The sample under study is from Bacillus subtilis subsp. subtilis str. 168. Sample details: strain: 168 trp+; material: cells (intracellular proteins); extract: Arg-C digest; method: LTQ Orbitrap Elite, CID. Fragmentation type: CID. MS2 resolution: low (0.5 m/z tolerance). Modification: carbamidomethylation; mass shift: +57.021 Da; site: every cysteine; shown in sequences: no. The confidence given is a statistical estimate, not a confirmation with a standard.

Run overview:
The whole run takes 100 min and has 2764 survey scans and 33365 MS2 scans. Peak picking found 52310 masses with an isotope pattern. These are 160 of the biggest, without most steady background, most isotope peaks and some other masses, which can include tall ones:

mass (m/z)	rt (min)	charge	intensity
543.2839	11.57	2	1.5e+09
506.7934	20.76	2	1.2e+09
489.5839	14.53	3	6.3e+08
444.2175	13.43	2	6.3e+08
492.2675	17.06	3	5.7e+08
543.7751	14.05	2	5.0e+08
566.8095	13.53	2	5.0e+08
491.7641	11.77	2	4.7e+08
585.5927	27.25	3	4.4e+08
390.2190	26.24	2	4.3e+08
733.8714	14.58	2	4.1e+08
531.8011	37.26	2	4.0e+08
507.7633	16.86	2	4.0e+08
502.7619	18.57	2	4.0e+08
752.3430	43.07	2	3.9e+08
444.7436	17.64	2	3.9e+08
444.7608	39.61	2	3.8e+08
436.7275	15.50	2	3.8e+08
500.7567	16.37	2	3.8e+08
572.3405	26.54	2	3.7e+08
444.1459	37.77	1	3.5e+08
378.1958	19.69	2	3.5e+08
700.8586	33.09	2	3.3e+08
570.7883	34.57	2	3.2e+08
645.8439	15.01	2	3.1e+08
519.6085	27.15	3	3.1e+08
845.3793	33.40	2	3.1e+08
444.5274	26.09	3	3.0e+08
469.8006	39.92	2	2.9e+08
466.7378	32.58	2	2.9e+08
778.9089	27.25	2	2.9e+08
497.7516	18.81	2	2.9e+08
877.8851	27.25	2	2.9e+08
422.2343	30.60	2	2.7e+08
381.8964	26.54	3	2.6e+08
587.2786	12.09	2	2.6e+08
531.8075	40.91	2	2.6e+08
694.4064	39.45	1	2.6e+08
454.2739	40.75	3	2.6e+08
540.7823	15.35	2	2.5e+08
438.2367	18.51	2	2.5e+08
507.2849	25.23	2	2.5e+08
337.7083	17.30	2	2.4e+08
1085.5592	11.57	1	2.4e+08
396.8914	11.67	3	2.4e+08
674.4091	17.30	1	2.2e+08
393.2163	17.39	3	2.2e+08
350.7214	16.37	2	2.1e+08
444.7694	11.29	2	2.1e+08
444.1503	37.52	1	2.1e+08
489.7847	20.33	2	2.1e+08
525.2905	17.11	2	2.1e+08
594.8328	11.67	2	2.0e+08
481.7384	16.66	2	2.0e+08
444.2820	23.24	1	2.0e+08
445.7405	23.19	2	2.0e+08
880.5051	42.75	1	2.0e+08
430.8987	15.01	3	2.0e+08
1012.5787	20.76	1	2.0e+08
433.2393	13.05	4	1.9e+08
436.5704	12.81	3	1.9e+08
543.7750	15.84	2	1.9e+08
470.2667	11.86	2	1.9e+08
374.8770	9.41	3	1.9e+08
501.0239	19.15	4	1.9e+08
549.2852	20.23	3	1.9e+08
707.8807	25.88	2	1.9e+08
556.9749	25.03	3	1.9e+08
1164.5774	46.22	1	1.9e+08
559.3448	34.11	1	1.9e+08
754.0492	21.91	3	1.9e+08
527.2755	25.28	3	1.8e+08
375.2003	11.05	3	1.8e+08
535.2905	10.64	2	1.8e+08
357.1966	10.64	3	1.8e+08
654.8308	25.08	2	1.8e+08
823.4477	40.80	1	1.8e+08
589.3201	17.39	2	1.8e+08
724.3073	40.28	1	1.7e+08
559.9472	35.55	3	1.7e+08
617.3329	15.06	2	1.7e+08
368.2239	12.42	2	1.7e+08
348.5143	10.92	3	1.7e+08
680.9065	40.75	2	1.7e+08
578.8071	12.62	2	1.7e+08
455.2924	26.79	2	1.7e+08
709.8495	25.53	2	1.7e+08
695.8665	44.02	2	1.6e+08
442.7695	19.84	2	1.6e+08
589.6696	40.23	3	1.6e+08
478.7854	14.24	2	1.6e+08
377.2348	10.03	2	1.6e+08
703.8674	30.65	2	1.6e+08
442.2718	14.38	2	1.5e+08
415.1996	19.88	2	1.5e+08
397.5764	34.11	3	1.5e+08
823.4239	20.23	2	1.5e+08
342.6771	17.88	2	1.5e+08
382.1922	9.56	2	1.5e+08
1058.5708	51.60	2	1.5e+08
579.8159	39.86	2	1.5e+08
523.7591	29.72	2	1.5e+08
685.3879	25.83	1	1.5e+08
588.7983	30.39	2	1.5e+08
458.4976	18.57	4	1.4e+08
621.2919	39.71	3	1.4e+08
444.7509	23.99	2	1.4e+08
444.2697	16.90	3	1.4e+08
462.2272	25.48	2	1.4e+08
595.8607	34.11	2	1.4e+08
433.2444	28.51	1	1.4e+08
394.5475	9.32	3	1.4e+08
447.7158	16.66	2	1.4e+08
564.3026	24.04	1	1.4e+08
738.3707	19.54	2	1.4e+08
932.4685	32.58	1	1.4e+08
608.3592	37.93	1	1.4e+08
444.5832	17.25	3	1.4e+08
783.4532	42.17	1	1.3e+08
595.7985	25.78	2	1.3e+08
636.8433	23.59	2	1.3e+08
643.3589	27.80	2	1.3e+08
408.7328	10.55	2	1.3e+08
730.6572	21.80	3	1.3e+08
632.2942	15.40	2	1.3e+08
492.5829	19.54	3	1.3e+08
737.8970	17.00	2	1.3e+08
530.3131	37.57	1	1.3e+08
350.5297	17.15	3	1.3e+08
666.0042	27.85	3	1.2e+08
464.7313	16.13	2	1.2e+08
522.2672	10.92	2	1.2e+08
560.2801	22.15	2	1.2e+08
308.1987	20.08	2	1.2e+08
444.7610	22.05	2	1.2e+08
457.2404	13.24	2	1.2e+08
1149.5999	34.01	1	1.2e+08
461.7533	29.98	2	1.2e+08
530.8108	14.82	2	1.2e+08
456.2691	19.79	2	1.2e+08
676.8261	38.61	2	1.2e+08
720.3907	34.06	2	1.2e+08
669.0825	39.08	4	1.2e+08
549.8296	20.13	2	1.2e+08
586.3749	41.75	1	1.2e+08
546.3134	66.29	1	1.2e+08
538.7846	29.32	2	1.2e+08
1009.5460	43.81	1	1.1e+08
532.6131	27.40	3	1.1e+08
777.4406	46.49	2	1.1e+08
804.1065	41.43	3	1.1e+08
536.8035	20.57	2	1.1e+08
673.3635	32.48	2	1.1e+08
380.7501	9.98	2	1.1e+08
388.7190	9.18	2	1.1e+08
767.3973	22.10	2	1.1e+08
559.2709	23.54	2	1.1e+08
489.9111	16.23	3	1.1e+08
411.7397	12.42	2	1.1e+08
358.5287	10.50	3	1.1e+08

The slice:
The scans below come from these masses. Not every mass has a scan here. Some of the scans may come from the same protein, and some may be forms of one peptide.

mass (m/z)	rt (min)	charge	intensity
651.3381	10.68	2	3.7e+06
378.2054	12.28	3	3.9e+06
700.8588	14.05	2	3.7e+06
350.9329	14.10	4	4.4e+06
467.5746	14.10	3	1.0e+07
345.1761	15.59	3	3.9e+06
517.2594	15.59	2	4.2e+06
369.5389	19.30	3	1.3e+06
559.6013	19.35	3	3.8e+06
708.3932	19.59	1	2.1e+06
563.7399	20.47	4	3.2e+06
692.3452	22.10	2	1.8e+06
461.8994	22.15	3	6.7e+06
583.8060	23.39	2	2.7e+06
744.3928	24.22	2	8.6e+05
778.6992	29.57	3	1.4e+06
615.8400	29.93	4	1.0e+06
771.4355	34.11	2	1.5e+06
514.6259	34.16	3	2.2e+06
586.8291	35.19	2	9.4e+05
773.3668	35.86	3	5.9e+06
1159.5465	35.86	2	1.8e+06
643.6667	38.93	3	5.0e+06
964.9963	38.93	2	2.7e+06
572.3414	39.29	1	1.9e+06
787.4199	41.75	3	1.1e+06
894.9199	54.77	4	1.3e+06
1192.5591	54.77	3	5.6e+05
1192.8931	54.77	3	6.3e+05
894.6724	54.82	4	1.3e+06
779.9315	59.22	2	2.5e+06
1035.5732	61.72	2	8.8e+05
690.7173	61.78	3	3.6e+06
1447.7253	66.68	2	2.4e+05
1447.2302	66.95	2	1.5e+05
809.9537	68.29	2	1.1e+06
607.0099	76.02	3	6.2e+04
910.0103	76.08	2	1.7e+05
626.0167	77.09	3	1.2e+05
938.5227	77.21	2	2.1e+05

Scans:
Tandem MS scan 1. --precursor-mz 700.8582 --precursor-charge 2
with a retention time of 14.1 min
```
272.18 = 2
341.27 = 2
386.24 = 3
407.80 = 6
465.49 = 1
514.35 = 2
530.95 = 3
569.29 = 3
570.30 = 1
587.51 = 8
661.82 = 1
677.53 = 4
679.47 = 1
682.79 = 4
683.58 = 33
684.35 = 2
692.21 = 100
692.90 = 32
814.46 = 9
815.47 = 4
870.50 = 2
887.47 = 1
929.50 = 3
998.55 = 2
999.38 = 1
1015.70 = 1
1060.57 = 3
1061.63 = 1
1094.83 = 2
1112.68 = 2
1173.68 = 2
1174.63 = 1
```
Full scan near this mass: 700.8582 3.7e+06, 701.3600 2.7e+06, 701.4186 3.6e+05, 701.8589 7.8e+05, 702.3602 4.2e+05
Assignments:
m/z 272.18: y2
m/z 386.24: y3
m/z 514.35: y4
m/z 677.53: y5
m/z 814.46: y6
m/z 407.80: y6++
m/z 929.50: y7
m/z 1060.57: y8
m/z 530.95: y8++
m/z 1173.68: y9
m/z 341.27: b3
m/z 887.47: b7
m/z 569.29: b5-H2O
m/z 998.55: b8-NH3
m/z 692.21: p-H2O++
m/z 815.47: y6 M+1
m/z 999.38: b8-NH3 M+1
m/z 1061.63: y8 M+1
m/z 1174.63: y9 M+1
ID: QVIMDHYKNPR (confidence 99%)
Protein: Zinc-dependent sulfurtransferase SufU (sufU, O32163)

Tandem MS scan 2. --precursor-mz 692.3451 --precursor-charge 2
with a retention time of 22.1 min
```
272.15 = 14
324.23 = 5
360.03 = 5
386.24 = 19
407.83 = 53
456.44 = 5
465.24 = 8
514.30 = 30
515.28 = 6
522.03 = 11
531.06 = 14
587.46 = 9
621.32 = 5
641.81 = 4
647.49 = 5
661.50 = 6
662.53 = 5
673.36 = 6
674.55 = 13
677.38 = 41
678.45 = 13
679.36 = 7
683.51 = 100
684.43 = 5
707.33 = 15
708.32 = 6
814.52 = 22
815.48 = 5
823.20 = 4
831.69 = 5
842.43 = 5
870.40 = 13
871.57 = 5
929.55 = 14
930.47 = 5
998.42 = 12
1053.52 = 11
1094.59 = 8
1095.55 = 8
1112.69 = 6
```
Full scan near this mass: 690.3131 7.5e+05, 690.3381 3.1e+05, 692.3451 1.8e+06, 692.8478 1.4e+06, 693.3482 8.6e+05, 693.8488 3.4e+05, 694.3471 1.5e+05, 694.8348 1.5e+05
Against scan 1, this peptide measures about 17.03 Da lighter. Shared peaks include scan 1's y2, y3, y4, y5, y6, y6++, y7 and y8++. Shifted by that mass: that scan's b3 to 324.23, b7 to 870.40.
Assignments:
m/z 272.15: y2
m/z 386.24: y3
m/z 514.30: y4
m/z 677.38: y5
m/z 814.52: y6
m/z 407.83: y6++
m/z 929.55: y7
m/z 465.24: y7++
m/z 531.06: y8++
m/z 587.46: y9++
m/z 324.23: b3
m/z 707.33: b6
m/z 870.40: b7
m/z 998.42: b8
m/z 1112.69: b9
m/z 1094.59: b9-H2O
m/z 1095.55: b9-NH3
m/z 842.43: a7
m/z 683.51: p-H2O++
m/z 515.28: y4 M+1
m/z 678.45: y5 M+1
m/z 708.32: b6 M+1
m/z 815.48: y6 M+1
m/z 871.57: b7 M+1
m/z 930.47: y7 M+1
ID: (-17.03)-QVIMDHYKNPR (confidence 99%)
Protein: Zinc-dependent sulfurtransferase SufU (sufU, O32163)

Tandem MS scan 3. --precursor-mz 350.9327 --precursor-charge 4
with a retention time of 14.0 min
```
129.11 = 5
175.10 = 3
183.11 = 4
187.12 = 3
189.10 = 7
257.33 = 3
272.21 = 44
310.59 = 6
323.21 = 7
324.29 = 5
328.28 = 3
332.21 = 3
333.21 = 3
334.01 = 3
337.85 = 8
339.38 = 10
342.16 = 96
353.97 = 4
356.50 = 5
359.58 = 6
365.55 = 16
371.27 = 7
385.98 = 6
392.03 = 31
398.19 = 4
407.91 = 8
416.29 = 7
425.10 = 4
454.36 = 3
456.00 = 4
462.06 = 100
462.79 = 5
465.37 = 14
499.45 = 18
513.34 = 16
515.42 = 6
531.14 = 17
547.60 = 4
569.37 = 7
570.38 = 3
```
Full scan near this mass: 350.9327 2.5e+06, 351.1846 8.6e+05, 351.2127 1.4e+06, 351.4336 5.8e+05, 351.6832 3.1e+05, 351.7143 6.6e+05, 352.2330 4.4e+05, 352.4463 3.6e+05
Same neutral mass as scan 1, in a different charge state and at about the same time. Recurring here: that scan's y2, y6++ and y8++.
Assignments:
m/z 175.10: y1
m/z 272.21: y2
m/z 407.91: y6++
m/z 465.37: y7++
m/z 531.14: y8++
m/z 392.03: y9+++
m/z 323.21: b3-H2O
m/z 499.45: b8-H2O++
m/z 339.38: y5++ or b8+++
ID: QVIMDHYKNPR (confidence 99%)
Protein: Zinc-dependent sulfurtransferase SufU (sufU, O32163)

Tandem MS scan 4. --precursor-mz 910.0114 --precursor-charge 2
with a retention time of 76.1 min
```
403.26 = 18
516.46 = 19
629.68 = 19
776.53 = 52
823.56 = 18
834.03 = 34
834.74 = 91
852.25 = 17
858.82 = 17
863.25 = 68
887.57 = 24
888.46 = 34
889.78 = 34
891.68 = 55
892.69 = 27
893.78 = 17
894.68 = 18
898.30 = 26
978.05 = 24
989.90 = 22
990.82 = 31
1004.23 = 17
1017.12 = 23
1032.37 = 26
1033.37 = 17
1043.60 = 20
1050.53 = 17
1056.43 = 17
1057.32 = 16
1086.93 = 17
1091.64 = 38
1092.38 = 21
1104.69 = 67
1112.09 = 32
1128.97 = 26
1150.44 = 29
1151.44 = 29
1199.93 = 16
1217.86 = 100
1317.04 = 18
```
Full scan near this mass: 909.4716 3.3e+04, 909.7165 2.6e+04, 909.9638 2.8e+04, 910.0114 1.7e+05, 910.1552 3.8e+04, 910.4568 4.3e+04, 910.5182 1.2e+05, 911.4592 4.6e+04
Assignments:
m/z 403.26: y3
m/z 516.46: y4
m/z 629.68: y5
m/z 776.53: y6
m/z 889.78: y7
m/z 990.82: y8
m/z 1104.69: y9
m/z 1217.86: y10
m/z 1317.04: y11
m/z 1043.60: b10
ID: SLSQSVLNTIFLLIDR (confidence 99%)
Protein: ATP synthase subunit delta (atpH, P37811)

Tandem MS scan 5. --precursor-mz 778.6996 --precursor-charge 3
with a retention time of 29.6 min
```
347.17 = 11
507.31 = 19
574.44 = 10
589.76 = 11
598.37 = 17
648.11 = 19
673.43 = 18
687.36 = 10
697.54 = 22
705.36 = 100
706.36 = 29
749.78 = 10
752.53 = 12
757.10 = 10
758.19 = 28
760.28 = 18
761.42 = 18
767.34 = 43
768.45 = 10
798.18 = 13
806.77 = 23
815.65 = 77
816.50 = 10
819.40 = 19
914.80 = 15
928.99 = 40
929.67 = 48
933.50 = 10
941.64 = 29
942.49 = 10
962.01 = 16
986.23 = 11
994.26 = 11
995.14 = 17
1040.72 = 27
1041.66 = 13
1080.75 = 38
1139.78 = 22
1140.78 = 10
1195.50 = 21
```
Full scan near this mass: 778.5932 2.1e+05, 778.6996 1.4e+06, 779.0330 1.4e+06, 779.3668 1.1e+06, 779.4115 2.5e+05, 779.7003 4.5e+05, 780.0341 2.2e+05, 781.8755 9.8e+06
Assignments:
m/z 347.17: y3
m/z 507.31: y4
m/z 705.36: y6
m/z 819.40: y7
m/z 933.50: y8
m/z 1195.50: y10
m/z 598.37: y10++
m/z 648.11: y11++
m/z 697.54: y12++
m/z 941.64: b9
m/z 1040.72: b10
m/z 1139.78: b11
m/z 815.65: b15++
m/z 914.80: b17++
m/z 1080.75: b20++
m/z 687.36: y6-H2O
m/z 706.36: y6 M+1
m/z 942.49: b9 M+1
m/z 1041.66: b10 M+1
m/z 1140.78: b11 M+1
ID: NKGVLNDSIVVDM(+15.99)NNPTCGDR (confidence 90%)
Protein: Zinc-dependent sulfurtransferase SufU (sufU, O32163)

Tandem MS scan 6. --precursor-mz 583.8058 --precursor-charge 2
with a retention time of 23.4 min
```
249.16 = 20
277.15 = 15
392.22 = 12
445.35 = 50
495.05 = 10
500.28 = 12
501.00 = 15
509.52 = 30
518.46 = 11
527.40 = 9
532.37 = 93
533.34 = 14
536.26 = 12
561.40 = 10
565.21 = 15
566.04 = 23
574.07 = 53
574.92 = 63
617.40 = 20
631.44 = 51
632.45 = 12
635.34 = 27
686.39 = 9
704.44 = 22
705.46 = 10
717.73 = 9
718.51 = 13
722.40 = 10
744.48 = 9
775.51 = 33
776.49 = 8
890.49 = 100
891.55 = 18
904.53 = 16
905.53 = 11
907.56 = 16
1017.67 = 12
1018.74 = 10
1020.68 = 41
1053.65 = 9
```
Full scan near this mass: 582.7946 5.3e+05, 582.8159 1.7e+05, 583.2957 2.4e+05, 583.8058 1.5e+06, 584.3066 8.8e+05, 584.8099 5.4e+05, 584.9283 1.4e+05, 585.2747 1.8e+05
Assignments:
m/z 445.35: y4
m/z 532.37: y5
m/z 631.44: y6
m/z 718.51: y7
m/z 775.51: y8
m/z 890.49: y9
m/z 1053.65: y10
m/z 527.40: y10++
m/z 277.15: b2
m/z 392.22: b3
m/z 536.26: b5
m/z 635.34: b6
m/z 722.40: b7
m/z 907.56: b9
m/z 1020.68: b10
m/z 617.40: b6-H2O
m/z 704.44: b7-H2O
m/z 249.16: a2
m/z 574.92: p-H2O++
m/z 533.34: y5 M+1
m/z 632.45: y6 M+1
m/z 705.46: b7-H2O M+1
m/z 776.49: y8 M+1
m/z 891.55: y9 M+1
ID: IYDGSVSGKLQ (confidence 99%)
Protein: ATP synthase subunit delta (atpH, P37811)

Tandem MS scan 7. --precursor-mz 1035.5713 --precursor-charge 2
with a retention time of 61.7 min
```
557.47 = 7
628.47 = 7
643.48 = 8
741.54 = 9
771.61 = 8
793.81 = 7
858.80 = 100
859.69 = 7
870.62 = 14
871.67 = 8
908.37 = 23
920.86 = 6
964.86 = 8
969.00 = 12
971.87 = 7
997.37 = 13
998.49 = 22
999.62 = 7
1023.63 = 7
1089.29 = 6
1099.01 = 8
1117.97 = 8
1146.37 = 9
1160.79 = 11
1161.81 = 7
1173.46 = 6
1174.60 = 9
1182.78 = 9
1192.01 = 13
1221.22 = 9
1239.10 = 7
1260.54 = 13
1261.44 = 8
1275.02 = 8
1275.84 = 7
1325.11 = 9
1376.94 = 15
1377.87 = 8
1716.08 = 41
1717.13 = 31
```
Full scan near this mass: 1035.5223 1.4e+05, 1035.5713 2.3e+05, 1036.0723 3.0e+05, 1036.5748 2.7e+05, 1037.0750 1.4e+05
Assignments:
m/z 643.48: y6
m/z 771.61: y7
m/z 1160.79: y10
m/z 1376.94: y12
m/z 1716.08: y15
m/z 858.80: y15++
m/z 908.37: y16++
m/z 964.86: y17++
m/z 1161.81: y10 M+1
m/z 1377.87: y12 M+1
m/z 1717.13: y15 M+1
ID: AAIVPELTDEFIKLANVAR (confidence 99%)
Protein: ATP synthase subunit delta (atpH, P37811)

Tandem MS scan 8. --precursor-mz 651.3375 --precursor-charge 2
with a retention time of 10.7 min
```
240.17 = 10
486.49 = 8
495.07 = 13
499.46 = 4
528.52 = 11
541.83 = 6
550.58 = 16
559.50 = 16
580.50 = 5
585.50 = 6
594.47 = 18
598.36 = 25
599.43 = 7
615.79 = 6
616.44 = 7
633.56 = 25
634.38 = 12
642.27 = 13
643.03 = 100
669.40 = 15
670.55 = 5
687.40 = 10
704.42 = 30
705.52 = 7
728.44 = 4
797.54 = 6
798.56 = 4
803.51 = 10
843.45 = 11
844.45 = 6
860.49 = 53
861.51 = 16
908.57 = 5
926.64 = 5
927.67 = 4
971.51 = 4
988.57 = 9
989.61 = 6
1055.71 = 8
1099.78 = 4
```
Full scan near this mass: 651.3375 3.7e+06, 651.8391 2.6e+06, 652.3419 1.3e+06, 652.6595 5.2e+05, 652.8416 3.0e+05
Assignments:
m/z 704.42: y7
m/z 803.51: y8
m/z 860.49: y9
m/z 988.57: y10
m/z 495.07: y10++
m/z 559.50: y11++
m/z 499.46: b5
m/z 598.36: b6
m/z 669.40: b7
m/z 797.54: b8
m/z 926.64: b9
m/z 1055.71: b10
m/z 528.52: b10++
m/z 585.50: b12++
m/z 687.40: y7-NH3
m/z 843.45: y9-NH3
m/z 971.51: y10-NH3
m/z 550.58: y11-H2O++
m/z 580.50: b6-H2O
m/z 908.57: b9-H2O
m/z 642.27: p-H2O++
m/z 599.43: b6 M+1
m/z 670.55: b7 M+1
m/z 705.52: y7 M+1
m/z 844.45: y9-NH3 M+1
m/z 861.51: y9 M+1
m/z 989.61: y10 M+1
ID: ALEKGVAKEEGGN (confidence 99%)
Protein: Zinc-dependent sulfurtransferase SufU (sufU, O32163)

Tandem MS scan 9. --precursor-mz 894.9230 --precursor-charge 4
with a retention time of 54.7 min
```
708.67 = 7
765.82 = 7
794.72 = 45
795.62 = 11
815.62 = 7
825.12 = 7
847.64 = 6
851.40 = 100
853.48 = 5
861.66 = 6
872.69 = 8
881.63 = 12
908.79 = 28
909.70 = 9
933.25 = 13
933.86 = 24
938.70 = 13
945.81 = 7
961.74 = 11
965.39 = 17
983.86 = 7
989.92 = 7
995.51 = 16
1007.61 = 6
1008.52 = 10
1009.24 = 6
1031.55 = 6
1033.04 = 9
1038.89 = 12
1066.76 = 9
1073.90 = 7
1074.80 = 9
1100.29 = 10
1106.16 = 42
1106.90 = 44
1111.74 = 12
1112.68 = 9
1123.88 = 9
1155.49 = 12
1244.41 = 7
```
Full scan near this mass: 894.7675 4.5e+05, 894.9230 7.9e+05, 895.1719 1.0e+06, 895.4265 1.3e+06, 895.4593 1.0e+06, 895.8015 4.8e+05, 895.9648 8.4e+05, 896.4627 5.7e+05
Assignments:
m/z 861.66: y8
m/z 794.72: y15++
m/z 851.40: y16++
m/z 965.39: y18++
m/z 1009.24: y19++
m/z 1066.76: y20++
m/z 1123.88: y21++
m/z 1106.16: y30+++
m/z 1155.49: y31+++
m/z 853.48: b7
m/z 938.70: b16++
m/z 908.79: y17++ or y25+++
ID: IFSDMMQGKEYDDSIDLGDIEALQ(+0.98)GVSKFPAR (confidence 25%); or IFSDMMQGKEYDDSIDLGDIEALQGVSKFPAR picked at isotope +1 (confidence 25%); or IFSDMMQ(+0.98)GKEYDDSIDLGDIEALQGVSKFPAR (confidence 20%); or something else (confidence 30%)
Protein: Zinc-dependent sulfurtransferase SufU (sufU, O32163), if the peptide is right

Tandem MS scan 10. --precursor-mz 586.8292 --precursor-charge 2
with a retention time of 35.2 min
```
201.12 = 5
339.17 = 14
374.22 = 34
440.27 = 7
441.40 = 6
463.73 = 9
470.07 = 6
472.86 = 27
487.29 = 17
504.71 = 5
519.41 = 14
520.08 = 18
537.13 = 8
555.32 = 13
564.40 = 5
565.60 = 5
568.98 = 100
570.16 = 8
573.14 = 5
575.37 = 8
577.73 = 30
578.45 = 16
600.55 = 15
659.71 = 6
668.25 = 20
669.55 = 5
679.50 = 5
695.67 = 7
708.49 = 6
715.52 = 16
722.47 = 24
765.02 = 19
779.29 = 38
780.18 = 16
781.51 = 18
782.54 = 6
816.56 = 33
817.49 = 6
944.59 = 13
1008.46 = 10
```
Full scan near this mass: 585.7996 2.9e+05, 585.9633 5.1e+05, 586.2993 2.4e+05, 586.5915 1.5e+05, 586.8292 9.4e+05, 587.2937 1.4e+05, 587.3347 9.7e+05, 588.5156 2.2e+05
Assignments:
m/z 374.22: y4
m/z 487.29: y5
m/z 600.55: y6
m/z 715.52: y7
m/z 816.56: y8
m/z 944.59: y9
m/z 472.86: y9++
m/z 573.14: b5
m/z 339.17: b3-H2O
m/z 440.27: b4-H2O
m/z 555.32: b5-H2O
m/z 668.25: b6-H2O
m/z 669.55: b6-NH3
m/z 781.51: b7-H2O
m/z 1008.46: b10-H2O
m/z 201.12: a2
m/z 577.73: p-H2O++
m/z 817.49: y8 M+1
ID: EVQTDLIGGIK (confidence 99%)
Protein: ATP synthase subunit delta (atpH, P37811)

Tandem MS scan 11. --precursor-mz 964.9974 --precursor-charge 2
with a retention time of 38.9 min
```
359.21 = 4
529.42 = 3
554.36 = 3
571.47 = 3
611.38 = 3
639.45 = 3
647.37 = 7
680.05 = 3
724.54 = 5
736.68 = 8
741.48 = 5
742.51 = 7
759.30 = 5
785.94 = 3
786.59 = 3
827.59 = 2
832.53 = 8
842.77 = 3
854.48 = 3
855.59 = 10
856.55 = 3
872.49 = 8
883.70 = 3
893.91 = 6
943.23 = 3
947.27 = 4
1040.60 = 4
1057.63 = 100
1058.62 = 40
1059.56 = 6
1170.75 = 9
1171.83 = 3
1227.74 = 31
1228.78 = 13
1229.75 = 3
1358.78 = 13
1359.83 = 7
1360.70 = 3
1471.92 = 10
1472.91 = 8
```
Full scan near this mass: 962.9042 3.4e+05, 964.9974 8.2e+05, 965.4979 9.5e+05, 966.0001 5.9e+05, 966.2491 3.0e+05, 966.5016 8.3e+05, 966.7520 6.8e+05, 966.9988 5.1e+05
Assignments:
m/z 647.37: y6
m/z 832.53: y8
m/z 1057.63: y11
m/z 529.42: y11++
m/z 1170.75: y12
m/z 1227.74: y13
m/z 1358.78: y14
m/z 680.05: y14++
m/z 1471.92: y15
m/z 736.68: y15++
m/z 785.94: y16++
m/z 842.77: y17++
m/z 359.21: b3
m/z 571.47: b5
m/z 872.49: b8
m/z 1040.60: y11-NH3
m/z 554.36: b5-NH3
m/z 741.48: b7-H2O
m/z 742.51: b7-NH3
m/z 854.48: b8-H2O
m/z 855.59: b8-NH3
m/z 856.55: b8-NH3 M+1
m/z 1058.62: y11 M+1
m/z 1171.83: y12 M+1
m/z 1228.78: y13 M+1
m/z 1359.83: y14 M+1
m/z 1472.91: y15 M+1
ID: MNLVLMGLPGAGKGTQGER (confidence 99%)
Protein: Adenylate kinase (adk, P16304)

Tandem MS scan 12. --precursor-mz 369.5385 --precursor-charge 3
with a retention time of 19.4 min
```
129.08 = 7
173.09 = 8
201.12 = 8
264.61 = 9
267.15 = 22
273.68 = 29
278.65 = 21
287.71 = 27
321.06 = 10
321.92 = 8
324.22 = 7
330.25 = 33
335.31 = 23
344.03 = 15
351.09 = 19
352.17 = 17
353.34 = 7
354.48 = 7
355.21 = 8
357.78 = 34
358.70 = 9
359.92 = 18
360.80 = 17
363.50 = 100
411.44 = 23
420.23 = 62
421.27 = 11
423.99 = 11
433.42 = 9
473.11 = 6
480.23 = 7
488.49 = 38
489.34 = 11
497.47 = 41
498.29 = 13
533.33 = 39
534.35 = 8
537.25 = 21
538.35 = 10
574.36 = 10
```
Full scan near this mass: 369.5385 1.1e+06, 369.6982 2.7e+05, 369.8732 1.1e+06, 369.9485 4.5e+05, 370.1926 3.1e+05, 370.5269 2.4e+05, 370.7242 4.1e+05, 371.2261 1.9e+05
Assignments:
m/z 420.23: y3
m/z 533.33: y4
m/z 267.15: y4++
m/z 433.42: y7++
m/z 497.47: y8++
m/z 473.11: b4
m/z 574.36: b5
m/z 287.71: b5++
m/z 129.08: y1-H2O
m/z 335.31: b6-H2O++
m/z 363.50: p-H2O+++
m/z 421.27: y3 M+1
m/z 534.35: y4 M+1
ID: IKCATLSWK (confidence 80%); or something else (confidence 20%)
Protein: Zinc-dependent sulfurtransferase SufU (sufU, O32163), if the peptide is right

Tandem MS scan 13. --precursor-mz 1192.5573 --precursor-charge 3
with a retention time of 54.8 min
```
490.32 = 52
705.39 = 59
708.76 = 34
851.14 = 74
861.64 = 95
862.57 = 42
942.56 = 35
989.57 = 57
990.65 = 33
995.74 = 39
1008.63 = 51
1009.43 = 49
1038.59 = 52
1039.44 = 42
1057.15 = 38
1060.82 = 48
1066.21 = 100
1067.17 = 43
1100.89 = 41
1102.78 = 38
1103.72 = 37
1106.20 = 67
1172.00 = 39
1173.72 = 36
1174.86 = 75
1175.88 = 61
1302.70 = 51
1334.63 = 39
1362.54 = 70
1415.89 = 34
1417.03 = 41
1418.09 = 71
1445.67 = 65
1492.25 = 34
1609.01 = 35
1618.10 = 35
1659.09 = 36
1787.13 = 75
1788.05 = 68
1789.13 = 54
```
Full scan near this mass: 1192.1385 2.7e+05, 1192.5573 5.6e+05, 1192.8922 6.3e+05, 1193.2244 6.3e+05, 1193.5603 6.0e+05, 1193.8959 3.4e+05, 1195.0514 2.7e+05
Assignments:
m/z 490.32: y4
m/z 705.39: y6
m/z 861.64: y8
m/z 989.57: y9
m/z 1102.78: y10
m/z 1173.72: y11
m/z 1302.70: y12
m/z 1415.89: y13
m/z 851.14: y16++
m/z 1008.63: y19++
m/z 1066.21: y20++
m/z 1362.54: y25++
m/z 1106.20: y30+++
m/z 1038.59: b9
m/z 1445.67: b12
m/z 862.57: y8 M+1
m/z 990.65: y9 M+1
m/z 1039.44: b9 M+1
ID: IFSDMMQGKEYDDSIDLGDIEALQGVSKFPAR (confidence 90%)
Protein: Zinc-dependent sulfurtransferase SufU (sufU, O32163)

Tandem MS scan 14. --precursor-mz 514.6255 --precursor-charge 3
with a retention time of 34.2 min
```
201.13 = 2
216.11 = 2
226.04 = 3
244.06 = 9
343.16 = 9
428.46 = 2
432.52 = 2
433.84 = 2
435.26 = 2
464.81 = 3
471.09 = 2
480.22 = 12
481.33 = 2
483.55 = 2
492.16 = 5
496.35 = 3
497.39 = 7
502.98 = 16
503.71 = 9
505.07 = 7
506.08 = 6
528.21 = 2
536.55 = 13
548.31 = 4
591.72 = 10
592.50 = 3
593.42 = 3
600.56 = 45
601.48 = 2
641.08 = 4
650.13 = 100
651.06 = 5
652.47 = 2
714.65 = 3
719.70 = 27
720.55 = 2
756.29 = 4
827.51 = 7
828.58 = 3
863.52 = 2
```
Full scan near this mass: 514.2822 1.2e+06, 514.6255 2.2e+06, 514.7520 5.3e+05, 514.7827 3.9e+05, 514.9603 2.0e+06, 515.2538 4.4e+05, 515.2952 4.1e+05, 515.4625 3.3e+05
Assignments:
m/z 428.46: y8++
m/z 536.55: y10++
m/z 600.56: y11++
m/z 650.13: y12++
m/z 714.65: y13++
m/z 244.06: b2
m/z 343.16: b3
m/z 497.39: y4-H2O
m/z 226.04: b2-H2O
m/z 591.72: y11-H2O++ or y11-NH3++
ID: NEVQTDLIGGIKVR (confidence 90%)
Protein: ATP synthase subunit delta (atpH, P37811)

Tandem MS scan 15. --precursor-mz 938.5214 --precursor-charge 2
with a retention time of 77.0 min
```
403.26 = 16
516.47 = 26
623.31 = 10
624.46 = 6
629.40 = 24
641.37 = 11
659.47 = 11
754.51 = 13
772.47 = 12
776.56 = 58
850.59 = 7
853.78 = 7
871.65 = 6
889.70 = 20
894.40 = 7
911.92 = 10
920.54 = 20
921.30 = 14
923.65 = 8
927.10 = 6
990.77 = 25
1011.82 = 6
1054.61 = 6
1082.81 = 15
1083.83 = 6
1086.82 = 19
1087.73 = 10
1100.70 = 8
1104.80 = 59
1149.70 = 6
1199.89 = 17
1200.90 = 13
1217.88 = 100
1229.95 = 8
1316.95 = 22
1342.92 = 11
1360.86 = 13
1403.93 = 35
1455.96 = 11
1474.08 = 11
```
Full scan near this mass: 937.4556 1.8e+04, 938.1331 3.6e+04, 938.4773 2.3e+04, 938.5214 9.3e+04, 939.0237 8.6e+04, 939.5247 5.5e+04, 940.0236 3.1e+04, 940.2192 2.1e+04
Compared with scan 4, this peptide measures about 57.02 Da heavier. The peaks in common include scan 4's y4, y5, y6, y7, y8, y9, y10 and y11. Moved by the same mass: scan 4's b10 to 1100.70 (b11 here).
Assignments:
m/z 403.26: y3
m/z 516.47: y4
m/z 629.40: y5
m/z 776.56: y6
m/z 889.70: y7
m/z 990.77: y8
m/z 1104.80: y9
m/z 1217.88: y10
m/z 1316.95: y11
m/z 1403.93: y12
m/z 659.47: b7
m/z 772.47: b8
m/z 1100.70: b11
m/z 1360.86: b13
m/z 1474.08: b14
m/z 871.65: y7-H2O
m/z 1086.82: y9-H2O
m/z 1199.89: y10-H2O
m/z 641.37: b7-H2O
m/z 754.51: b8-H2O
m/z 1082.81: b11-H2O
m/z 1229.95: b12-H2O
m/z 1342.92: b13-H2O
m/z 1455.96: b14-H2O
m/z 1200.90: y10-H2O M+1
ID: GSLSQSVLNTIFLLIDR (confidence 99%)
Protein: ATP synthase subunit delta (atpH, P37811)

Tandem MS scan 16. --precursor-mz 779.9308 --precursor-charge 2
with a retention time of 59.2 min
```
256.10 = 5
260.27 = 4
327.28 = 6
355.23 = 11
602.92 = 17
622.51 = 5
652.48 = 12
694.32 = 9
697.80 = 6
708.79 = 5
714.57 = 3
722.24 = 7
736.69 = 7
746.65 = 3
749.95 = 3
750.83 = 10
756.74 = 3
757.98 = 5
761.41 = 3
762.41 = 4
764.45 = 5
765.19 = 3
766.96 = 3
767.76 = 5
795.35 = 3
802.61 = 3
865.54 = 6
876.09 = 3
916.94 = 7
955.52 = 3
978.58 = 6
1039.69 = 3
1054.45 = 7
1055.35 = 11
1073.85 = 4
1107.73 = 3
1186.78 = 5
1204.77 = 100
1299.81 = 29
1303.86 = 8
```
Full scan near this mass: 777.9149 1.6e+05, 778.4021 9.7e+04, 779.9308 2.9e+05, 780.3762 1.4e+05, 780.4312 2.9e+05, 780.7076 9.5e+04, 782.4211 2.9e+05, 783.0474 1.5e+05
Against scan 7, the neutral mass is about 511.28 Da lighter. Moved by the same mass, divided by the ion's charge: that scan's y7 to 260.27 (y2 here), y12 to 865.54 (y7 here), y15 to 1204.77 (y10 here), y15++ to 602.92 (y10++ here), y16++ to 652.48 (y11++ here).
Assignments:
m/z 260.27: y2
m/z 764.45: y6
m/z 865.54: y7
m/z 978.58: y8
m/z 1107.73: y9
m/z 1204.77: y10
m/z 602.92: y10++
m/z 1303.86: y11
m/z 652.48: y11++
m/z 256.10: b3
m/z 355.23: b4
m/z 694.32: b7
m/z 795.35: b8
m/z 1039.69: b10
m/z 1299.81: b12
m/z 327.28: a4
ID: AAIVPELTDEFIKL (confidence 99%)
Protein: ATP synthase subunit delta (atpH, P37811)

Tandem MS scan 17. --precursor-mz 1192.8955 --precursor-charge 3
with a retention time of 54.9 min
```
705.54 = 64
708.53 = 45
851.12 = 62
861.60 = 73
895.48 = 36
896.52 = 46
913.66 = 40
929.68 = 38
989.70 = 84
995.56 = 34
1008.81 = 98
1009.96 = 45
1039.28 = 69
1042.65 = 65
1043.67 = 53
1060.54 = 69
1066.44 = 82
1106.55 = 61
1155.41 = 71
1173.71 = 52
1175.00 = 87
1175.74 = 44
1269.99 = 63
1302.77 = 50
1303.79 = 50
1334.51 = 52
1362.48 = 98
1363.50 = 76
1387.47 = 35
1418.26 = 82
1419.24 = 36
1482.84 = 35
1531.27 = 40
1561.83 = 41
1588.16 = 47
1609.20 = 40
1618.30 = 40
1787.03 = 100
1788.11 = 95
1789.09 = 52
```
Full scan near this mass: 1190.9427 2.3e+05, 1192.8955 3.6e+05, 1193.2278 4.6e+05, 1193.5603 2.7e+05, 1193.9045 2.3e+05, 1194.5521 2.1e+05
Assignments:
m/z 705.54: y6
m/z 861.60: y8
m/z 989.70: y9
m/z 1173.71: y11
m/z 1302.77: y12
m/z 708.53: y13++
m/z 851.12: y16++
m/z 1008.81: y19++
m/z 1066.44: y20++
m/z 1269.99: y23++
m/z 1362.48: y25++
m/z 1303.79: y12 M+1
ID: IFSDMMQGKEYDDSIDLGDIEALQGVSKFPAR picked at isotope +1 (confidence 40%); or IFSDMMQ(+0.98)GKEYDDSIDLGDIEALQGVSKFPAR (confidence 20%); or something else (confidence 40%)
The 1 Da shift has two readings: isotope or deamidation.
Protein: Zinc-dependent sulfurtransferase SufU (sufU, O32163), if the peptide is right

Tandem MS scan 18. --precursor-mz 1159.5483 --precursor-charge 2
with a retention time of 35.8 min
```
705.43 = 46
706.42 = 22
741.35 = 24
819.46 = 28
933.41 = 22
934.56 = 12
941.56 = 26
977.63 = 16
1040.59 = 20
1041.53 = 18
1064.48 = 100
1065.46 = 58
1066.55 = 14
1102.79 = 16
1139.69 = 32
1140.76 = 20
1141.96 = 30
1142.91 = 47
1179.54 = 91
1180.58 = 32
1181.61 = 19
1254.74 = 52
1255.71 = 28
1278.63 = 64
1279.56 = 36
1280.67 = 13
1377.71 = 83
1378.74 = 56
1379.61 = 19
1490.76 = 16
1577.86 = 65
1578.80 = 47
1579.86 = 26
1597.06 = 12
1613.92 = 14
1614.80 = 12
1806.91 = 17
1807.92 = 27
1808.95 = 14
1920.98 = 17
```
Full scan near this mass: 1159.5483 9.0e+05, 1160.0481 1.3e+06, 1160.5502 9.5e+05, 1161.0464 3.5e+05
Relative to scan 5, the neutral mass is about 15.99 Da lighter. Shared peaks include that scan's b9, b10, b11, y6, y7 and y8. Moved by the same mass: that scan's y10 to 1179.54.
Assignments:
m/z 705.43: y6
m/z 819.46: y7
m/z 933.41: y8
m/z 1064.48: y9
m/z 1179.54: y10
m/z 1278.63: y11
m/z 1377.71: y12
m/z 1490.76: y13
m/z 1577.86: y14
m/z 1806.91: y16
m/z 1102.79: y20++
m/z 741.35: b7
m/z 941.56: b9
m/z 1040.59: b10
m/z 1139.69: b11
m/z 1254.74: b12
m/z 1613.92: b15
m/z 706.42: y6 M+1
m/z 934.56: y8 M+1
m/z 1065.46: y9 M+1
m/z 1140.76: b11 M+1
m/z 1180.58: y10 M+1
m/z 1255.71: b12 M+1
m/z 1279.56: y11 M+1
m/z 1378.74: y12 M+1
m/z 1578.80: y14 M+1
m/z 1614.80: b15 M+1
ID: NKGVLNDSIVVDMNNPTCGDR (confidence 99%)
Protein: Zinc-dependent sulfurtransferase SufU (sufU, O32163)

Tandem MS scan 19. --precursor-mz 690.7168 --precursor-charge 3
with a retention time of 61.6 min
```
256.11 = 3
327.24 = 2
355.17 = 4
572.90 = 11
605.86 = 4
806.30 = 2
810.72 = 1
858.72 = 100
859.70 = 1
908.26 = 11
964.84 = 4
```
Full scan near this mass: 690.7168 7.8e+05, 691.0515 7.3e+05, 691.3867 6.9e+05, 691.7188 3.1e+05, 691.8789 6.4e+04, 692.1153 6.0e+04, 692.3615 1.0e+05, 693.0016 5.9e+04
Same neutral mass as scan 7, at another charge and at about the same time. Shared peaks include scan 7's y15++, y16++ and y17++.
Assignments:
m/z 858.72: y15++
m/z 572.90: y15+++
m/z 908.26: y16++
m/z 605.86: y16+++
m/z 964.84: y17++
m/z 256.11: b3
m/z 355.17: b4
ID: AAIVPELTDEFIKLANVAR (confidence 60%); or something else (confidence 40%)
Protein: ATP synthase subunit delta (atpH, P37811), if the peptide is right

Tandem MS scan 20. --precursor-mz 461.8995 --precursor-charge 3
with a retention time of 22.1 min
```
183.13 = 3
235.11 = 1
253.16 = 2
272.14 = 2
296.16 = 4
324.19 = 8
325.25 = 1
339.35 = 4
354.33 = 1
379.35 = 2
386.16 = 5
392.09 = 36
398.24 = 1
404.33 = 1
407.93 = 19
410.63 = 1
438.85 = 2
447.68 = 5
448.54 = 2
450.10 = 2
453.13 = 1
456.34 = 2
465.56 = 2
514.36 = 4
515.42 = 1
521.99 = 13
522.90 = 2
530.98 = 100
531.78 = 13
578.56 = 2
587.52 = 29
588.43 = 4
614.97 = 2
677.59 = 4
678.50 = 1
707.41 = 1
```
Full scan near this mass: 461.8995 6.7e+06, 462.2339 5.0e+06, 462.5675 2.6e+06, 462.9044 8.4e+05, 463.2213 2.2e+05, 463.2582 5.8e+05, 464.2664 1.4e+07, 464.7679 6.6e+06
The same neutral mass as scan 2, in a different charge state and at about the same time. The peaks in common include that scan's b3, y3, y4, y6++, y8++ and y9++.
Assignments:
m/z 386.16: y3
m/z 514.36: y4
m/z 339.35: y5++
m/z 407.93: y6++
m/z 530.98: y8++
m/z 587.52: y9++
m/z 392.09: y9+++
m/z 324.19: b3
m/z 521.99: y8-H2O++
m/z 183.13: a2
m/z 296.16: a3
m/z 515.42: y4 M+1
ID: (-17.03)-QVIMDHYKNPR (confidence 99%)
Protein: Zinc-dependent sulfurtransferase SufU (sufU, O32163)

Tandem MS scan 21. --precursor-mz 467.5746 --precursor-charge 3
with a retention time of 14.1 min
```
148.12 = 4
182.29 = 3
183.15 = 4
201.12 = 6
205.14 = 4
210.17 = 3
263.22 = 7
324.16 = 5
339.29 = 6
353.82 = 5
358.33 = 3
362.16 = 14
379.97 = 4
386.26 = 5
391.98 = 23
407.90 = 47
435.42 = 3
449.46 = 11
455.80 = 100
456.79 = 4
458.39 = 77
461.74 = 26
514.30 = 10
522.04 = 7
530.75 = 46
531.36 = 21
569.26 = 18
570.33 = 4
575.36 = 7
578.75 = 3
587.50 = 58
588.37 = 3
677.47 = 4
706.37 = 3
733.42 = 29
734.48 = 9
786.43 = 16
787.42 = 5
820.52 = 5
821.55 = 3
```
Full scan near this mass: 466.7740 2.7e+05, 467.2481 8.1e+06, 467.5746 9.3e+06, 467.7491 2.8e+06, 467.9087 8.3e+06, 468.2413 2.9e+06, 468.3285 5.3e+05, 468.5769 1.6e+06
The same neutral mass as scan 1, at another charge and at about the same time. Shared peaks include that scan's y3, y4, y5, y6++ and y8++.
Assignments:
m/z 386.26: y3
m/z 514.30: y4
m/z 677.47: y5
m/z 407.90: y6++
m/z 530.75: y8++
m/z 587.50: y9++
m/z 391.98: y9+++
m/z 210.17: b2-H2O
m/z 324.16: b3-NH3
m/z 569.26: b5-H2O
m/z 706.37: b6-H2O
m/z 461.74: p-H2O+++
ID: QVIMDHYKNPR (confidence 99%)
Protein: Zinc-dependent sulfurtransferase SufU (sufU, O32163)

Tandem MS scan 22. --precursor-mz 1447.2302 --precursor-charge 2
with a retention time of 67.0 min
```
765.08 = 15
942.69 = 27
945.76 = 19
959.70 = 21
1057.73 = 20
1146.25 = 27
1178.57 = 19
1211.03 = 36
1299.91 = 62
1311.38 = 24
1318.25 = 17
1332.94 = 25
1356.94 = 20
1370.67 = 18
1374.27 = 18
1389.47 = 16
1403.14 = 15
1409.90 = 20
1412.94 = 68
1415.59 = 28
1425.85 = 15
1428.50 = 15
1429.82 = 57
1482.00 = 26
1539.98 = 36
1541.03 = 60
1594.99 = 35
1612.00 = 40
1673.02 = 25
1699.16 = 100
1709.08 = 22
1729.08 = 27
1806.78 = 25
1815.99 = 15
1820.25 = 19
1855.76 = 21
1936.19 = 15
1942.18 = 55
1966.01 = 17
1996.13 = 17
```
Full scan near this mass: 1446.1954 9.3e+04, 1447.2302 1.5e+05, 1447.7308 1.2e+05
Assignments:
m/z 1057.73: y9
m/z 1299.91: y11
m/z 1412.94: y12
m/z 1541.03: y13
m/z 1612.00: y14
m/z 1699.16: y15
m/z 1942.18: y17
m/z 1482.00: b14
m/z 1594.99: b15
m/z 1709.08: b16
m/z 1936.19: b18
m/z 1996.13: y18-NH3
m/z 1356.94: y25-H2O++
m/z 1178.57: b11-NH3
ID: YASALFDIANESAQLNQVEEELIVVK (confidence 90%)
Protein: ATP synthase subunit delta (atpH, P37811)

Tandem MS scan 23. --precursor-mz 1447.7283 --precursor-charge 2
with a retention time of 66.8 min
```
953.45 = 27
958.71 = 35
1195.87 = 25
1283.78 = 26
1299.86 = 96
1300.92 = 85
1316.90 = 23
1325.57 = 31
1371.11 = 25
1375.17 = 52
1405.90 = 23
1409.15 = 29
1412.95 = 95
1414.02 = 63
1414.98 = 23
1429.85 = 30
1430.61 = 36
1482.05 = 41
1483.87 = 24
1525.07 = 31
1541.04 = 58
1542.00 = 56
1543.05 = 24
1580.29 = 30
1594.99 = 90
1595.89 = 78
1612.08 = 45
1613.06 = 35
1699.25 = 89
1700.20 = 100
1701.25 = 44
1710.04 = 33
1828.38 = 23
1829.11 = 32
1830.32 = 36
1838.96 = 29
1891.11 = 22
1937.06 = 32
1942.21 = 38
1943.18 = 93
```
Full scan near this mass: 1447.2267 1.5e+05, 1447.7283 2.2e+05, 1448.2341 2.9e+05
Assignments:
m/z 958.71: y8
m/z 1300.92: y11
m/z 1542.00: y13
m/z 1613.06: y14
m/z 1829.11: y16
m/z 1943.18: y17
m/z 1195.87: b11
m/z 1594.99: b15
m/z 1710.04: b16
m/z 1937.06: b18
m/z 1283.78: y11-NH3
m/z 1543.05: y13 M+1
m/z 1595.89: b15 M+1
ID: YASALFDIANESAQLN(+0.98)QVEEELIVVK (confidence 50%); or YASALFDIANESAQLNQ(+0.98)VEEELIVVK (confidence 20%); or YASALFDIANESAQ(+0.98)LNQVEEELIVVK (confidence 10%); or something else (confidence 20%)
These differ only in where the modification sits.
Protein: ATP synthase subunit delta (atpH, P37811), if the peptide is right

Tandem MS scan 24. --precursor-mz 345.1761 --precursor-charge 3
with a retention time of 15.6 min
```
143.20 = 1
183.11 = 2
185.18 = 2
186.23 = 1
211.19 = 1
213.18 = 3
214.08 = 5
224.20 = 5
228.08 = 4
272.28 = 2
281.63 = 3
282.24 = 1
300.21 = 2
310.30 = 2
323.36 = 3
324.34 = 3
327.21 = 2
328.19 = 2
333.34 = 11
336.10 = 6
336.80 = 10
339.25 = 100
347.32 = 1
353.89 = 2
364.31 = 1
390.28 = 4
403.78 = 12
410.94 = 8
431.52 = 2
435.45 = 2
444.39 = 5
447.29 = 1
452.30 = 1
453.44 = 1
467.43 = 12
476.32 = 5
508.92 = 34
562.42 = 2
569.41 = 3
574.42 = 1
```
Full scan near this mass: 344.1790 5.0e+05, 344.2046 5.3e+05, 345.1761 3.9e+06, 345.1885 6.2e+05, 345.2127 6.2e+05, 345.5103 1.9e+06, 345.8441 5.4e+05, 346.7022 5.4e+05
Against scan 21, the neutral mass is about 367.20 Da lighter. Moved by the same mass, divided by the ion's charge: that scan's y5 to 310.30 (y2 here), y6++ to 224.20 (y3++ here), y9++ to 403.78 (y6++ here).
Assignments:
m/z 310.30: y2
m/z 224.20: y3++
m/z 281.63: y4++
m/z 403.78: y6++
m/z 228.08: b2
m/z 339.25: p-H2O+++
ID: QVIMDHYK (confidence 99%)
Protein: Zinc-dependent sulfurtransferase SufU (sufU, O32163)

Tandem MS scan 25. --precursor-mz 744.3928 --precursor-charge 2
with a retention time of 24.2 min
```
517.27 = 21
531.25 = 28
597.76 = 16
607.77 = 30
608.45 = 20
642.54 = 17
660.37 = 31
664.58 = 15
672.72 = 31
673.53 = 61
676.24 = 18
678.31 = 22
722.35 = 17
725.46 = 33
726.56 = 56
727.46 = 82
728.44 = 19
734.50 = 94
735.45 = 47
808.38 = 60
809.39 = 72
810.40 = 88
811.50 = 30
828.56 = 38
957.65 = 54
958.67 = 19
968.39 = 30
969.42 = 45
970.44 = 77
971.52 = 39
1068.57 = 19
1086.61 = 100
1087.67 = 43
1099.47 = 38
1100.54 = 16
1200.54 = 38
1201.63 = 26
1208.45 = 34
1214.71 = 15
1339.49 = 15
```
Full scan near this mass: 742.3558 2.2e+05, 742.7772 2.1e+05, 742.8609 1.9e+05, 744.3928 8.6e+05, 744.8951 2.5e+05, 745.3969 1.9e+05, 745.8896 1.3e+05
Assignments:
m/z 517.27: y5
m/z 727.46: y7
m/z 828.56: y8
m/z 957.65: y9
m/z 1086.61: y10
m/z 1214.71: y11
m/z 607.77: y11++
m/z 673.53: y12++
m/z 531.25: b5
m/z 660.37: b6
m/z 1068.57: y10-H2O
m/z 664.58: y12-H2O++
m/z 728.44: y7 M+1
m/z 958.67: y9 M+1
m/z 1087.67: y10 M+1
ID: AAMKEETPLGLEAK (confidence 99%)
Protein: Adenylate kinase (adk, P16304)

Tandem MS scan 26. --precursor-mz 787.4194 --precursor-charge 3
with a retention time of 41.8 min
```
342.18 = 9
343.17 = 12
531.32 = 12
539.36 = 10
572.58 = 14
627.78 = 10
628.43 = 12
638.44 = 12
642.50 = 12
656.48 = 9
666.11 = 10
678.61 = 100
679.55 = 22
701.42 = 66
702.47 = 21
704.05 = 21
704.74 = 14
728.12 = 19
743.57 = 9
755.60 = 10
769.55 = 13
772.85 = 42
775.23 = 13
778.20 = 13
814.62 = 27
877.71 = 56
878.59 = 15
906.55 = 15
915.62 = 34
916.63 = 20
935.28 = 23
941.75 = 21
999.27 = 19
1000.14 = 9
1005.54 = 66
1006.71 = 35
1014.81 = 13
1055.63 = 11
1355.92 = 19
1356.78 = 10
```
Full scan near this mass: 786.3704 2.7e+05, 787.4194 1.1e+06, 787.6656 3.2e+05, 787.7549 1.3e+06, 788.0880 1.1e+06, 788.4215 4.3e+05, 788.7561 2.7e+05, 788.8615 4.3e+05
Assignments:
m/z 531.32: y4
m/z 701.42: y6
m/z 814.62: y7
m/z 915.62: y8
m/z 1014.81: y9
m/z 572.58: y10++
m/z 1355.92: y12
m/z 678.61: y12++
m/z 728.12: y13++
m/z 877.71: y16++
m/z 941.75: y17++
m/z 628.43: y17+++
m/z 999.27: y18++
m/z 1055.63: y19++
m/z 906.55: b8
m/z 1005.54: b9
m/z 702.47: y6 M+1
m/z 916.63: y8 M+1
m/z 1006.71: b9 M+1
m/z 1356.78: y12 M+1
ID: SYIDKGELVPDEVTIGIVKER (confidence 99%)
Protein: Adenylate kinase (adk, P16304)

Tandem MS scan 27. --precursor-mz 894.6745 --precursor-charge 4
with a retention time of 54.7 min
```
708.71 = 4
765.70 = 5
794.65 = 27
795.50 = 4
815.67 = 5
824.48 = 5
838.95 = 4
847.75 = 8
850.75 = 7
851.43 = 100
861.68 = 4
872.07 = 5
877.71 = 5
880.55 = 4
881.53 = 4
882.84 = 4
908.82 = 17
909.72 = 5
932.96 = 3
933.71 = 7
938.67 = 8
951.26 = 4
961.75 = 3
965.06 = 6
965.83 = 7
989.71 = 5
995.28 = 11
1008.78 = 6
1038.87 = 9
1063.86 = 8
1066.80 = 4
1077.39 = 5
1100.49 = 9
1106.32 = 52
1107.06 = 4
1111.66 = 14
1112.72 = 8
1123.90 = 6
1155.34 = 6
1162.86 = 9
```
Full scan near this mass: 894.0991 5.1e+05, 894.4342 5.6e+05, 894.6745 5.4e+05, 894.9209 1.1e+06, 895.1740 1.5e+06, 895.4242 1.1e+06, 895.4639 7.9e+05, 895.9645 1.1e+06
Assignments:
m/z 794.65: y15++
m/z 851.43: y16++
m/z 965.06: y18++
m/z 1038.87: y28+++
m/z 1106.32: y30+++
m/z 995.28: b17++
m/z 908.82: y17++ or y25+++
ID: IFSDMMQGKEYDDSIDLGDIEALQGVSKFPAR (confidence 90%)
Protein: Zinc-dependent sulfurtransferase SufU (sufU, O32163)

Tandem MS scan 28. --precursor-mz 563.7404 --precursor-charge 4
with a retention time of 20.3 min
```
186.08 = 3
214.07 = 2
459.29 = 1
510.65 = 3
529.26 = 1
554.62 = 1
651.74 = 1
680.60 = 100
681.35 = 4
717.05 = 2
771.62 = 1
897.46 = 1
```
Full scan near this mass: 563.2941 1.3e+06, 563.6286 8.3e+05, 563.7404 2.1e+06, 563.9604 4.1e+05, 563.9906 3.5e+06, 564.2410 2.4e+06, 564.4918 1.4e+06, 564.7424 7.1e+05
Assignments: none made
ID: unassigned

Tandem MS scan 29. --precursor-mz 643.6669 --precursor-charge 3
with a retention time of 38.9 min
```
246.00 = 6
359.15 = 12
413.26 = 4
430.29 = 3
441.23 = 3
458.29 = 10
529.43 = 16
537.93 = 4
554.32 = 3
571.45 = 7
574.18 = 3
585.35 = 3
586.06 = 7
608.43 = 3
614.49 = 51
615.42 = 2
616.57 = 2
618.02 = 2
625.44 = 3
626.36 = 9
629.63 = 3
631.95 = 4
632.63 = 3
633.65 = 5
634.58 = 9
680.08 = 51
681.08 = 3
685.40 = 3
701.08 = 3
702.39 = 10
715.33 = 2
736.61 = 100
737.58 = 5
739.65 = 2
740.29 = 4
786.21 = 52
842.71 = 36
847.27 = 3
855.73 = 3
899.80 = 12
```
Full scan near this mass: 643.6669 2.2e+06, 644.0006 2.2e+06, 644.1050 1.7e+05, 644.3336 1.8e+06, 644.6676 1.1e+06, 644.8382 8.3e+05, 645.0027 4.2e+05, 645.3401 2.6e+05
The same neutral mass as scan 11, in a different charge state and at about the same time. The peaks in common include that scan's b3, b5, y11++, y14++, y15++, y16++ and y17++.
Assignments:
m/z 529.43: y11++
m/z 586.06: y12++
m/z 614.49: y13++
m/z 680.08: y14++
m/z 736.61: y15++
m/z 786.21: y16++
m/z 842.71: y17++
m/z 899.80: y18++
m/z 359.15: b3
m/z 458.29: b4
m/z 571.45: b5
m/z 702.39: b6
m/z 441.23: b4-NH3
m/z 554.32: b5-NH3
m/z 685.40: b6-NH3
m/z 430.29: a4
ID: MNLVLMGLPGAGKGTQGER (confidence 90%)
Protein: Adenylate kinase (adk, P16304)

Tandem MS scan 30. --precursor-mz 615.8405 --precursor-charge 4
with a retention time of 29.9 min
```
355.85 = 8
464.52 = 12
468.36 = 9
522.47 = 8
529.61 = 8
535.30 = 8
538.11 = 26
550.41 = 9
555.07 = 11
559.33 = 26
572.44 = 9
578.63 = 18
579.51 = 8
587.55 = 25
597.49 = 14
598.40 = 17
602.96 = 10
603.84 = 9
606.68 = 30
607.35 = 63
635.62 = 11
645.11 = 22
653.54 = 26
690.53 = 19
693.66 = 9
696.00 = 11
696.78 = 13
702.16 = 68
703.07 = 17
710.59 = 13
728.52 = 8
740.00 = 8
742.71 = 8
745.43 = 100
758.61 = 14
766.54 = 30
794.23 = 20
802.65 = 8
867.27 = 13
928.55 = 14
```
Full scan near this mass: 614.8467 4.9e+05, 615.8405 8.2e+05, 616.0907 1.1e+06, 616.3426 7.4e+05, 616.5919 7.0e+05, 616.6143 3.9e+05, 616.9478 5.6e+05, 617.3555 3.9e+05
Assignments:
m/z 710.59: y7
m/z 355.85: y7++
m/z 538.11: y10++
m/z 587.55: y11++
m/z 645.11: y12++
m/z 702.16: y13++
m/z 758.61: y14++
m/z 794.23: y15++
m/z 745.43: y20+++
m/z 728.52: b6-H2O
m/z 468.36: y5-NH3 or y13+++
ID: QVFQNEKALNDVLNHPKVPAAK (confidence 95%)
Protein: ATP synthase subunit delta (atpH, P37811)

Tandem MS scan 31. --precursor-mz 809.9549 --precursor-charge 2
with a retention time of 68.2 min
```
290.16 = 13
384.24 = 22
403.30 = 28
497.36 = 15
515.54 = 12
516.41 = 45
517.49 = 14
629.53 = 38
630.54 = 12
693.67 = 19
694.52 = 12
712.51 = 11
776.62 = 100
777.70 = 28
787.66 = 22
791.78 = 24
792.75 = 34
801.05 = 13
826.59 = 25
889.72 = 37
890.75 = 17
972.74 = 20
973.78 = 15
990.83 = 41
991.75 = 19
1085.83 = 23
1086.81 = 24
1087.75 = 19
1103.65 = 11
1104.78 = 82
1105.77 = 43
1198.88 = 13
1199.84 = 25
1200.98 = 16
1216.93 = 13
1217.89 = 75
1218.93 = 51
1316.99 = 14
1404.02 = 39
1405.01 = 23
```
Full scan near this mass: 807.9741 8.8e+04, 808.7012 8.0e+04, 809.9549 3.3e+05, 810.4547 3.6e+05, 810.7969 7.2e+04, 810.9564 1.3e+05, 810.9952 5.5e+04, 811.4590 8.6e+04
Relative to scan 4, this peptide measures about 200.11 Da lighter. Recurring here: that scan's y4, y5, y6, y7, y8, y9, y10 and y11.
Assignments:
m/z 290.16: y2
m/z 403.30: y3
m/z 516.41: y4
m/z 629.53: y5
m/z 776.62: y6
m/z 889.72: y7
m/z 990.83: y8
m/z 1104.78: y9
m/z 1217.89: y10
m/z 1316.99: y11
m/z 1404.02: y12
m/z 515.54: b5
m/z 1103.65: b10
m/z 1216.93: b11
m/z 693.67: y12-H2O++
m/z 384.24: b4-H2O
m/z 497.36: b5-H2O
m/z 712.51: b7-H2O
m/z 826.59: b8-NH3
m/z 1085.83: b10-H2O
m/z 1198.88: b11-H2O
m/z 972.74: y8-H2O or b9-H2O
m/z 1086.81: y9-H2O or b10-NH3
m/z 1199.84: b11-NH3 or y10-H2O
m/z 801.05: p-H2O++
m/z 517.49: y4 M+1
m/z 630.54: y5 M+1
m/z 777.70: y6 M+1
m/z 890.75: y7 M+1
m/z 991.75: y8 M+1
m/z 1105.77: y9 M+1
m/z 1218.93: y10 M+1
m/z 1405.01: y12 M+1
ID: SQSVLNTIFLLIDR (confidence 99%)
Protein: ATP synthase subunit delta (atpH, P37811)

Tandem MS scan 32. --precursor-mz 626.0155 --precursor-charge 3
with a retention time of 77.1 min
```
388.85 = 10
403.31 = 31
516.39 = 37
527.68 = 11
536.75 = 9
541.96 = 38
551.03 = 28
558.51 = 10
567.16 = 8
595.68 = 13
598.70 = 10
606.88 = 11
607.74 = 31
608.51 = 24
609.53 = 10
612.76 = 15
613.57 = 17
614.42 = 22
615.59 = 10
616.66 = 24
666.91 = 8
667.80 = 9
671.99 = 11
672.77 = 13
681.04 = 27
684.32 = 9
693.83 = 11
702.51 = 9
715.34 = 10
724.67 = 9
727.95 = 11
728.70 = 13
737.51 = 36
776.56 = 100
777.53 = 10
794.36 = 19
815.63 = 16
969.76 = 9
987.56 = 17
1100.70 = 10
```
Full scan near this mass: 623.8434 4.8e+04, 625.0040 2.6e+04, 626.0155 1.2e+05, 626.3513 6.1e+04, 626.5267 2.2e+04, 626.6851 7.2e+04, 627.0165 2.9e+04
Same neutral mass as scan 15, at another charge and at about the same time. The peaks in common include scan 15's b11, y3, y4 and y6.
Assignments:
m/z 403.31: y3
m/z 516.39: y4
m/z 776.56: y6
m/z 388.85: y6++
m/z 702.51: y12++
m/z 987.56: b10
m/z 1100.70: b11
m/z 551.03: b11++
m/z 681.04: b13++
m/z 737.51: b14++
m/z 794.36: b15++
m/z 541.96: b11-H2O++
m/z 671.99: b13-H2O++
m/z 728.70: b14-H2O++
m/z 777.53: y6 M+1
ID: GSLSQSVLNTIFLLIDR (confidence 90%)
Protein: ATP synthase subunit delta (atpH, P37811)

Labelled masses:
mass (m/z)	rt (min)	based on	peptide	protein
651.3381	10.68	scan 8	ALEKGVAKEEGGN	sufU
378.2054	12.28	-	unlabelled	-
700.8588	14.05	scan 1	QVIMDHYKNPR	sufU
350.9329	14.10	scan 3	QVIMDHYKNPR	sufU
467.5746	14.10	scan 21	QVIMDHYKNPR	sufU
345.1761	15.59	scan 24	QVIMDHYK	sufU
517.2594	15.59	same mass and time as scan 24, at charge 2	QVIMDHYK	sufU
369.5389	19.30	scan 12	IKCATLSWK (uncertain)	sufU, if the peptide is right
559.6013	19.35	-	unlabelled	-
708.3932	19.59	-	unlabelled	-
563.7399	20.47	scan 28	unlabelled	-
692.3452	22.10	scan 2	(-17.03)-QVIMDHYKNPR	sufU
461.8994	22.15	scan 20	(-17.03)-QVIMDHYKNPR	sufU
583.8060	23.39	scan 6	IYDGSVSGKLQ	atpH
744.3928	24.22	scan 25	AAMKEETPLGLEAK	adk
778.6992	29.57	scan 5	NKGVLNDSIVVDM(+15.99)NNPTCGDR	sufU
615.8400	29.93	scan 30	QVFQNEKALNDVLNHPKVPAAK	atpH
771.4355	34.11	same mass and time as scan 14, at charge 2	NEVQTDLIGGIKVR	atpH
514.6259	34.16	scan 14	NEVQTDLIGGIKVR	atpH
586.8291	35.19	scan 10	EVQTDLIGGIK	atpH
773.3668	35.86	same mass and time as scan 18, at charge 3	NKGVLNDSIVVDMNNPTCGDR	sufU
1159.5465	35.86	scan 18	NKGVLNDSIVVDMNNPTCGDR	sufU
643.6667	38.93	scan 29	MNLVLMGLPGAGKGTQGER	adk
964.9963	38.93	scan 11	MNLVLMGLPGAGKGTQGER	adk
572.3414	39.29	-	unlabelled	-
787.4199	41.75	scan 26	SYIDKGELVPDEVTIGIVKER	adk
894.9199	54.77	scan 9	IFSDMMQGKEYDDSIDLGDIEALQ(+0.98)GVSKFPAR (only a guess)	sufU, if the peptide is right
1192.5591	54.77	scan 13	IFSDMMQGKEYDDSIDLGDIEALQGVSKFPAR	sufU
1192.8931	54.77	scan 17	IFSDMMQGKEYDDSIDLGDIEALQGVSKFPAR picked at isotope +1 (only a guess)	sufU, if the peptide is right
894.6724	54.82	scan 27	IFSDMMQGKEYDDSIDLGDIEALQGVSKFPAR	sufU
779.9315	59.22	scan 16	AAIVPELTDEFIKL	atpH
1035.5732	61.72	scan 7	AAIVPELTDEFIKLANVAR	atpH
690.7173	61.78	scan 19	AAIVPELTDEFIKLANVAR (uncertain)	atpH, if the peptide is right
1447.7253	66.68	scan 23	YASALFDIANESAQLN(+0.98)QVEEELIVVK (only a guess)	atpH, if the peptide is right
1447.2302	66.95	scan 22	YASALFDIANESAQLNQVEEELIVVK	atpH
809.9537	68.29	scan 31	SQSVLNTIFLLIDR	atpH
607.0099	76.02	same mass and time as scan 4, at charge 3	SLSQSVLNTIFLLIDR	atpH
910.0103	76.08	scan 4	SLSQSVLNTIFLLIDR	atpH
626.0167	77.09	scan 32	GSLSQSVLNTIFLLIDR	atpH
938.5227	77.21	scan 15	GSLSQSVLNTIFLLIDR	atpH

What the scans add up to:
- Scans 1, 2, 3, 5, 8, 13, 18, 20, 21, 24 and 27: 5 peptides of Zinc-dependent sulfurtransferase SufU (sufU, O32163). These scans cover residues 13-44, 94-125 and 135-147 of its 147 residues. Scans 9, 12 and 17 may belong here too.
- Scans 4, 6, 7, 10, 14, 15, 16, 22, 30, 31 and 32: 10 peptides of ATP synthase subunit delta (atpH, P37811). These scans cover residues 10-57, 67-83, 86-104, 142-155 and 160-170 of its 181 residues. Scans 19 and 23 may belong here too.
- Scans 11, 25, 26 and 29: 3 peptides of Adenylate kinase (adk, P16304). These scans cover residues 1-19 and 37-71 of its 217 residues.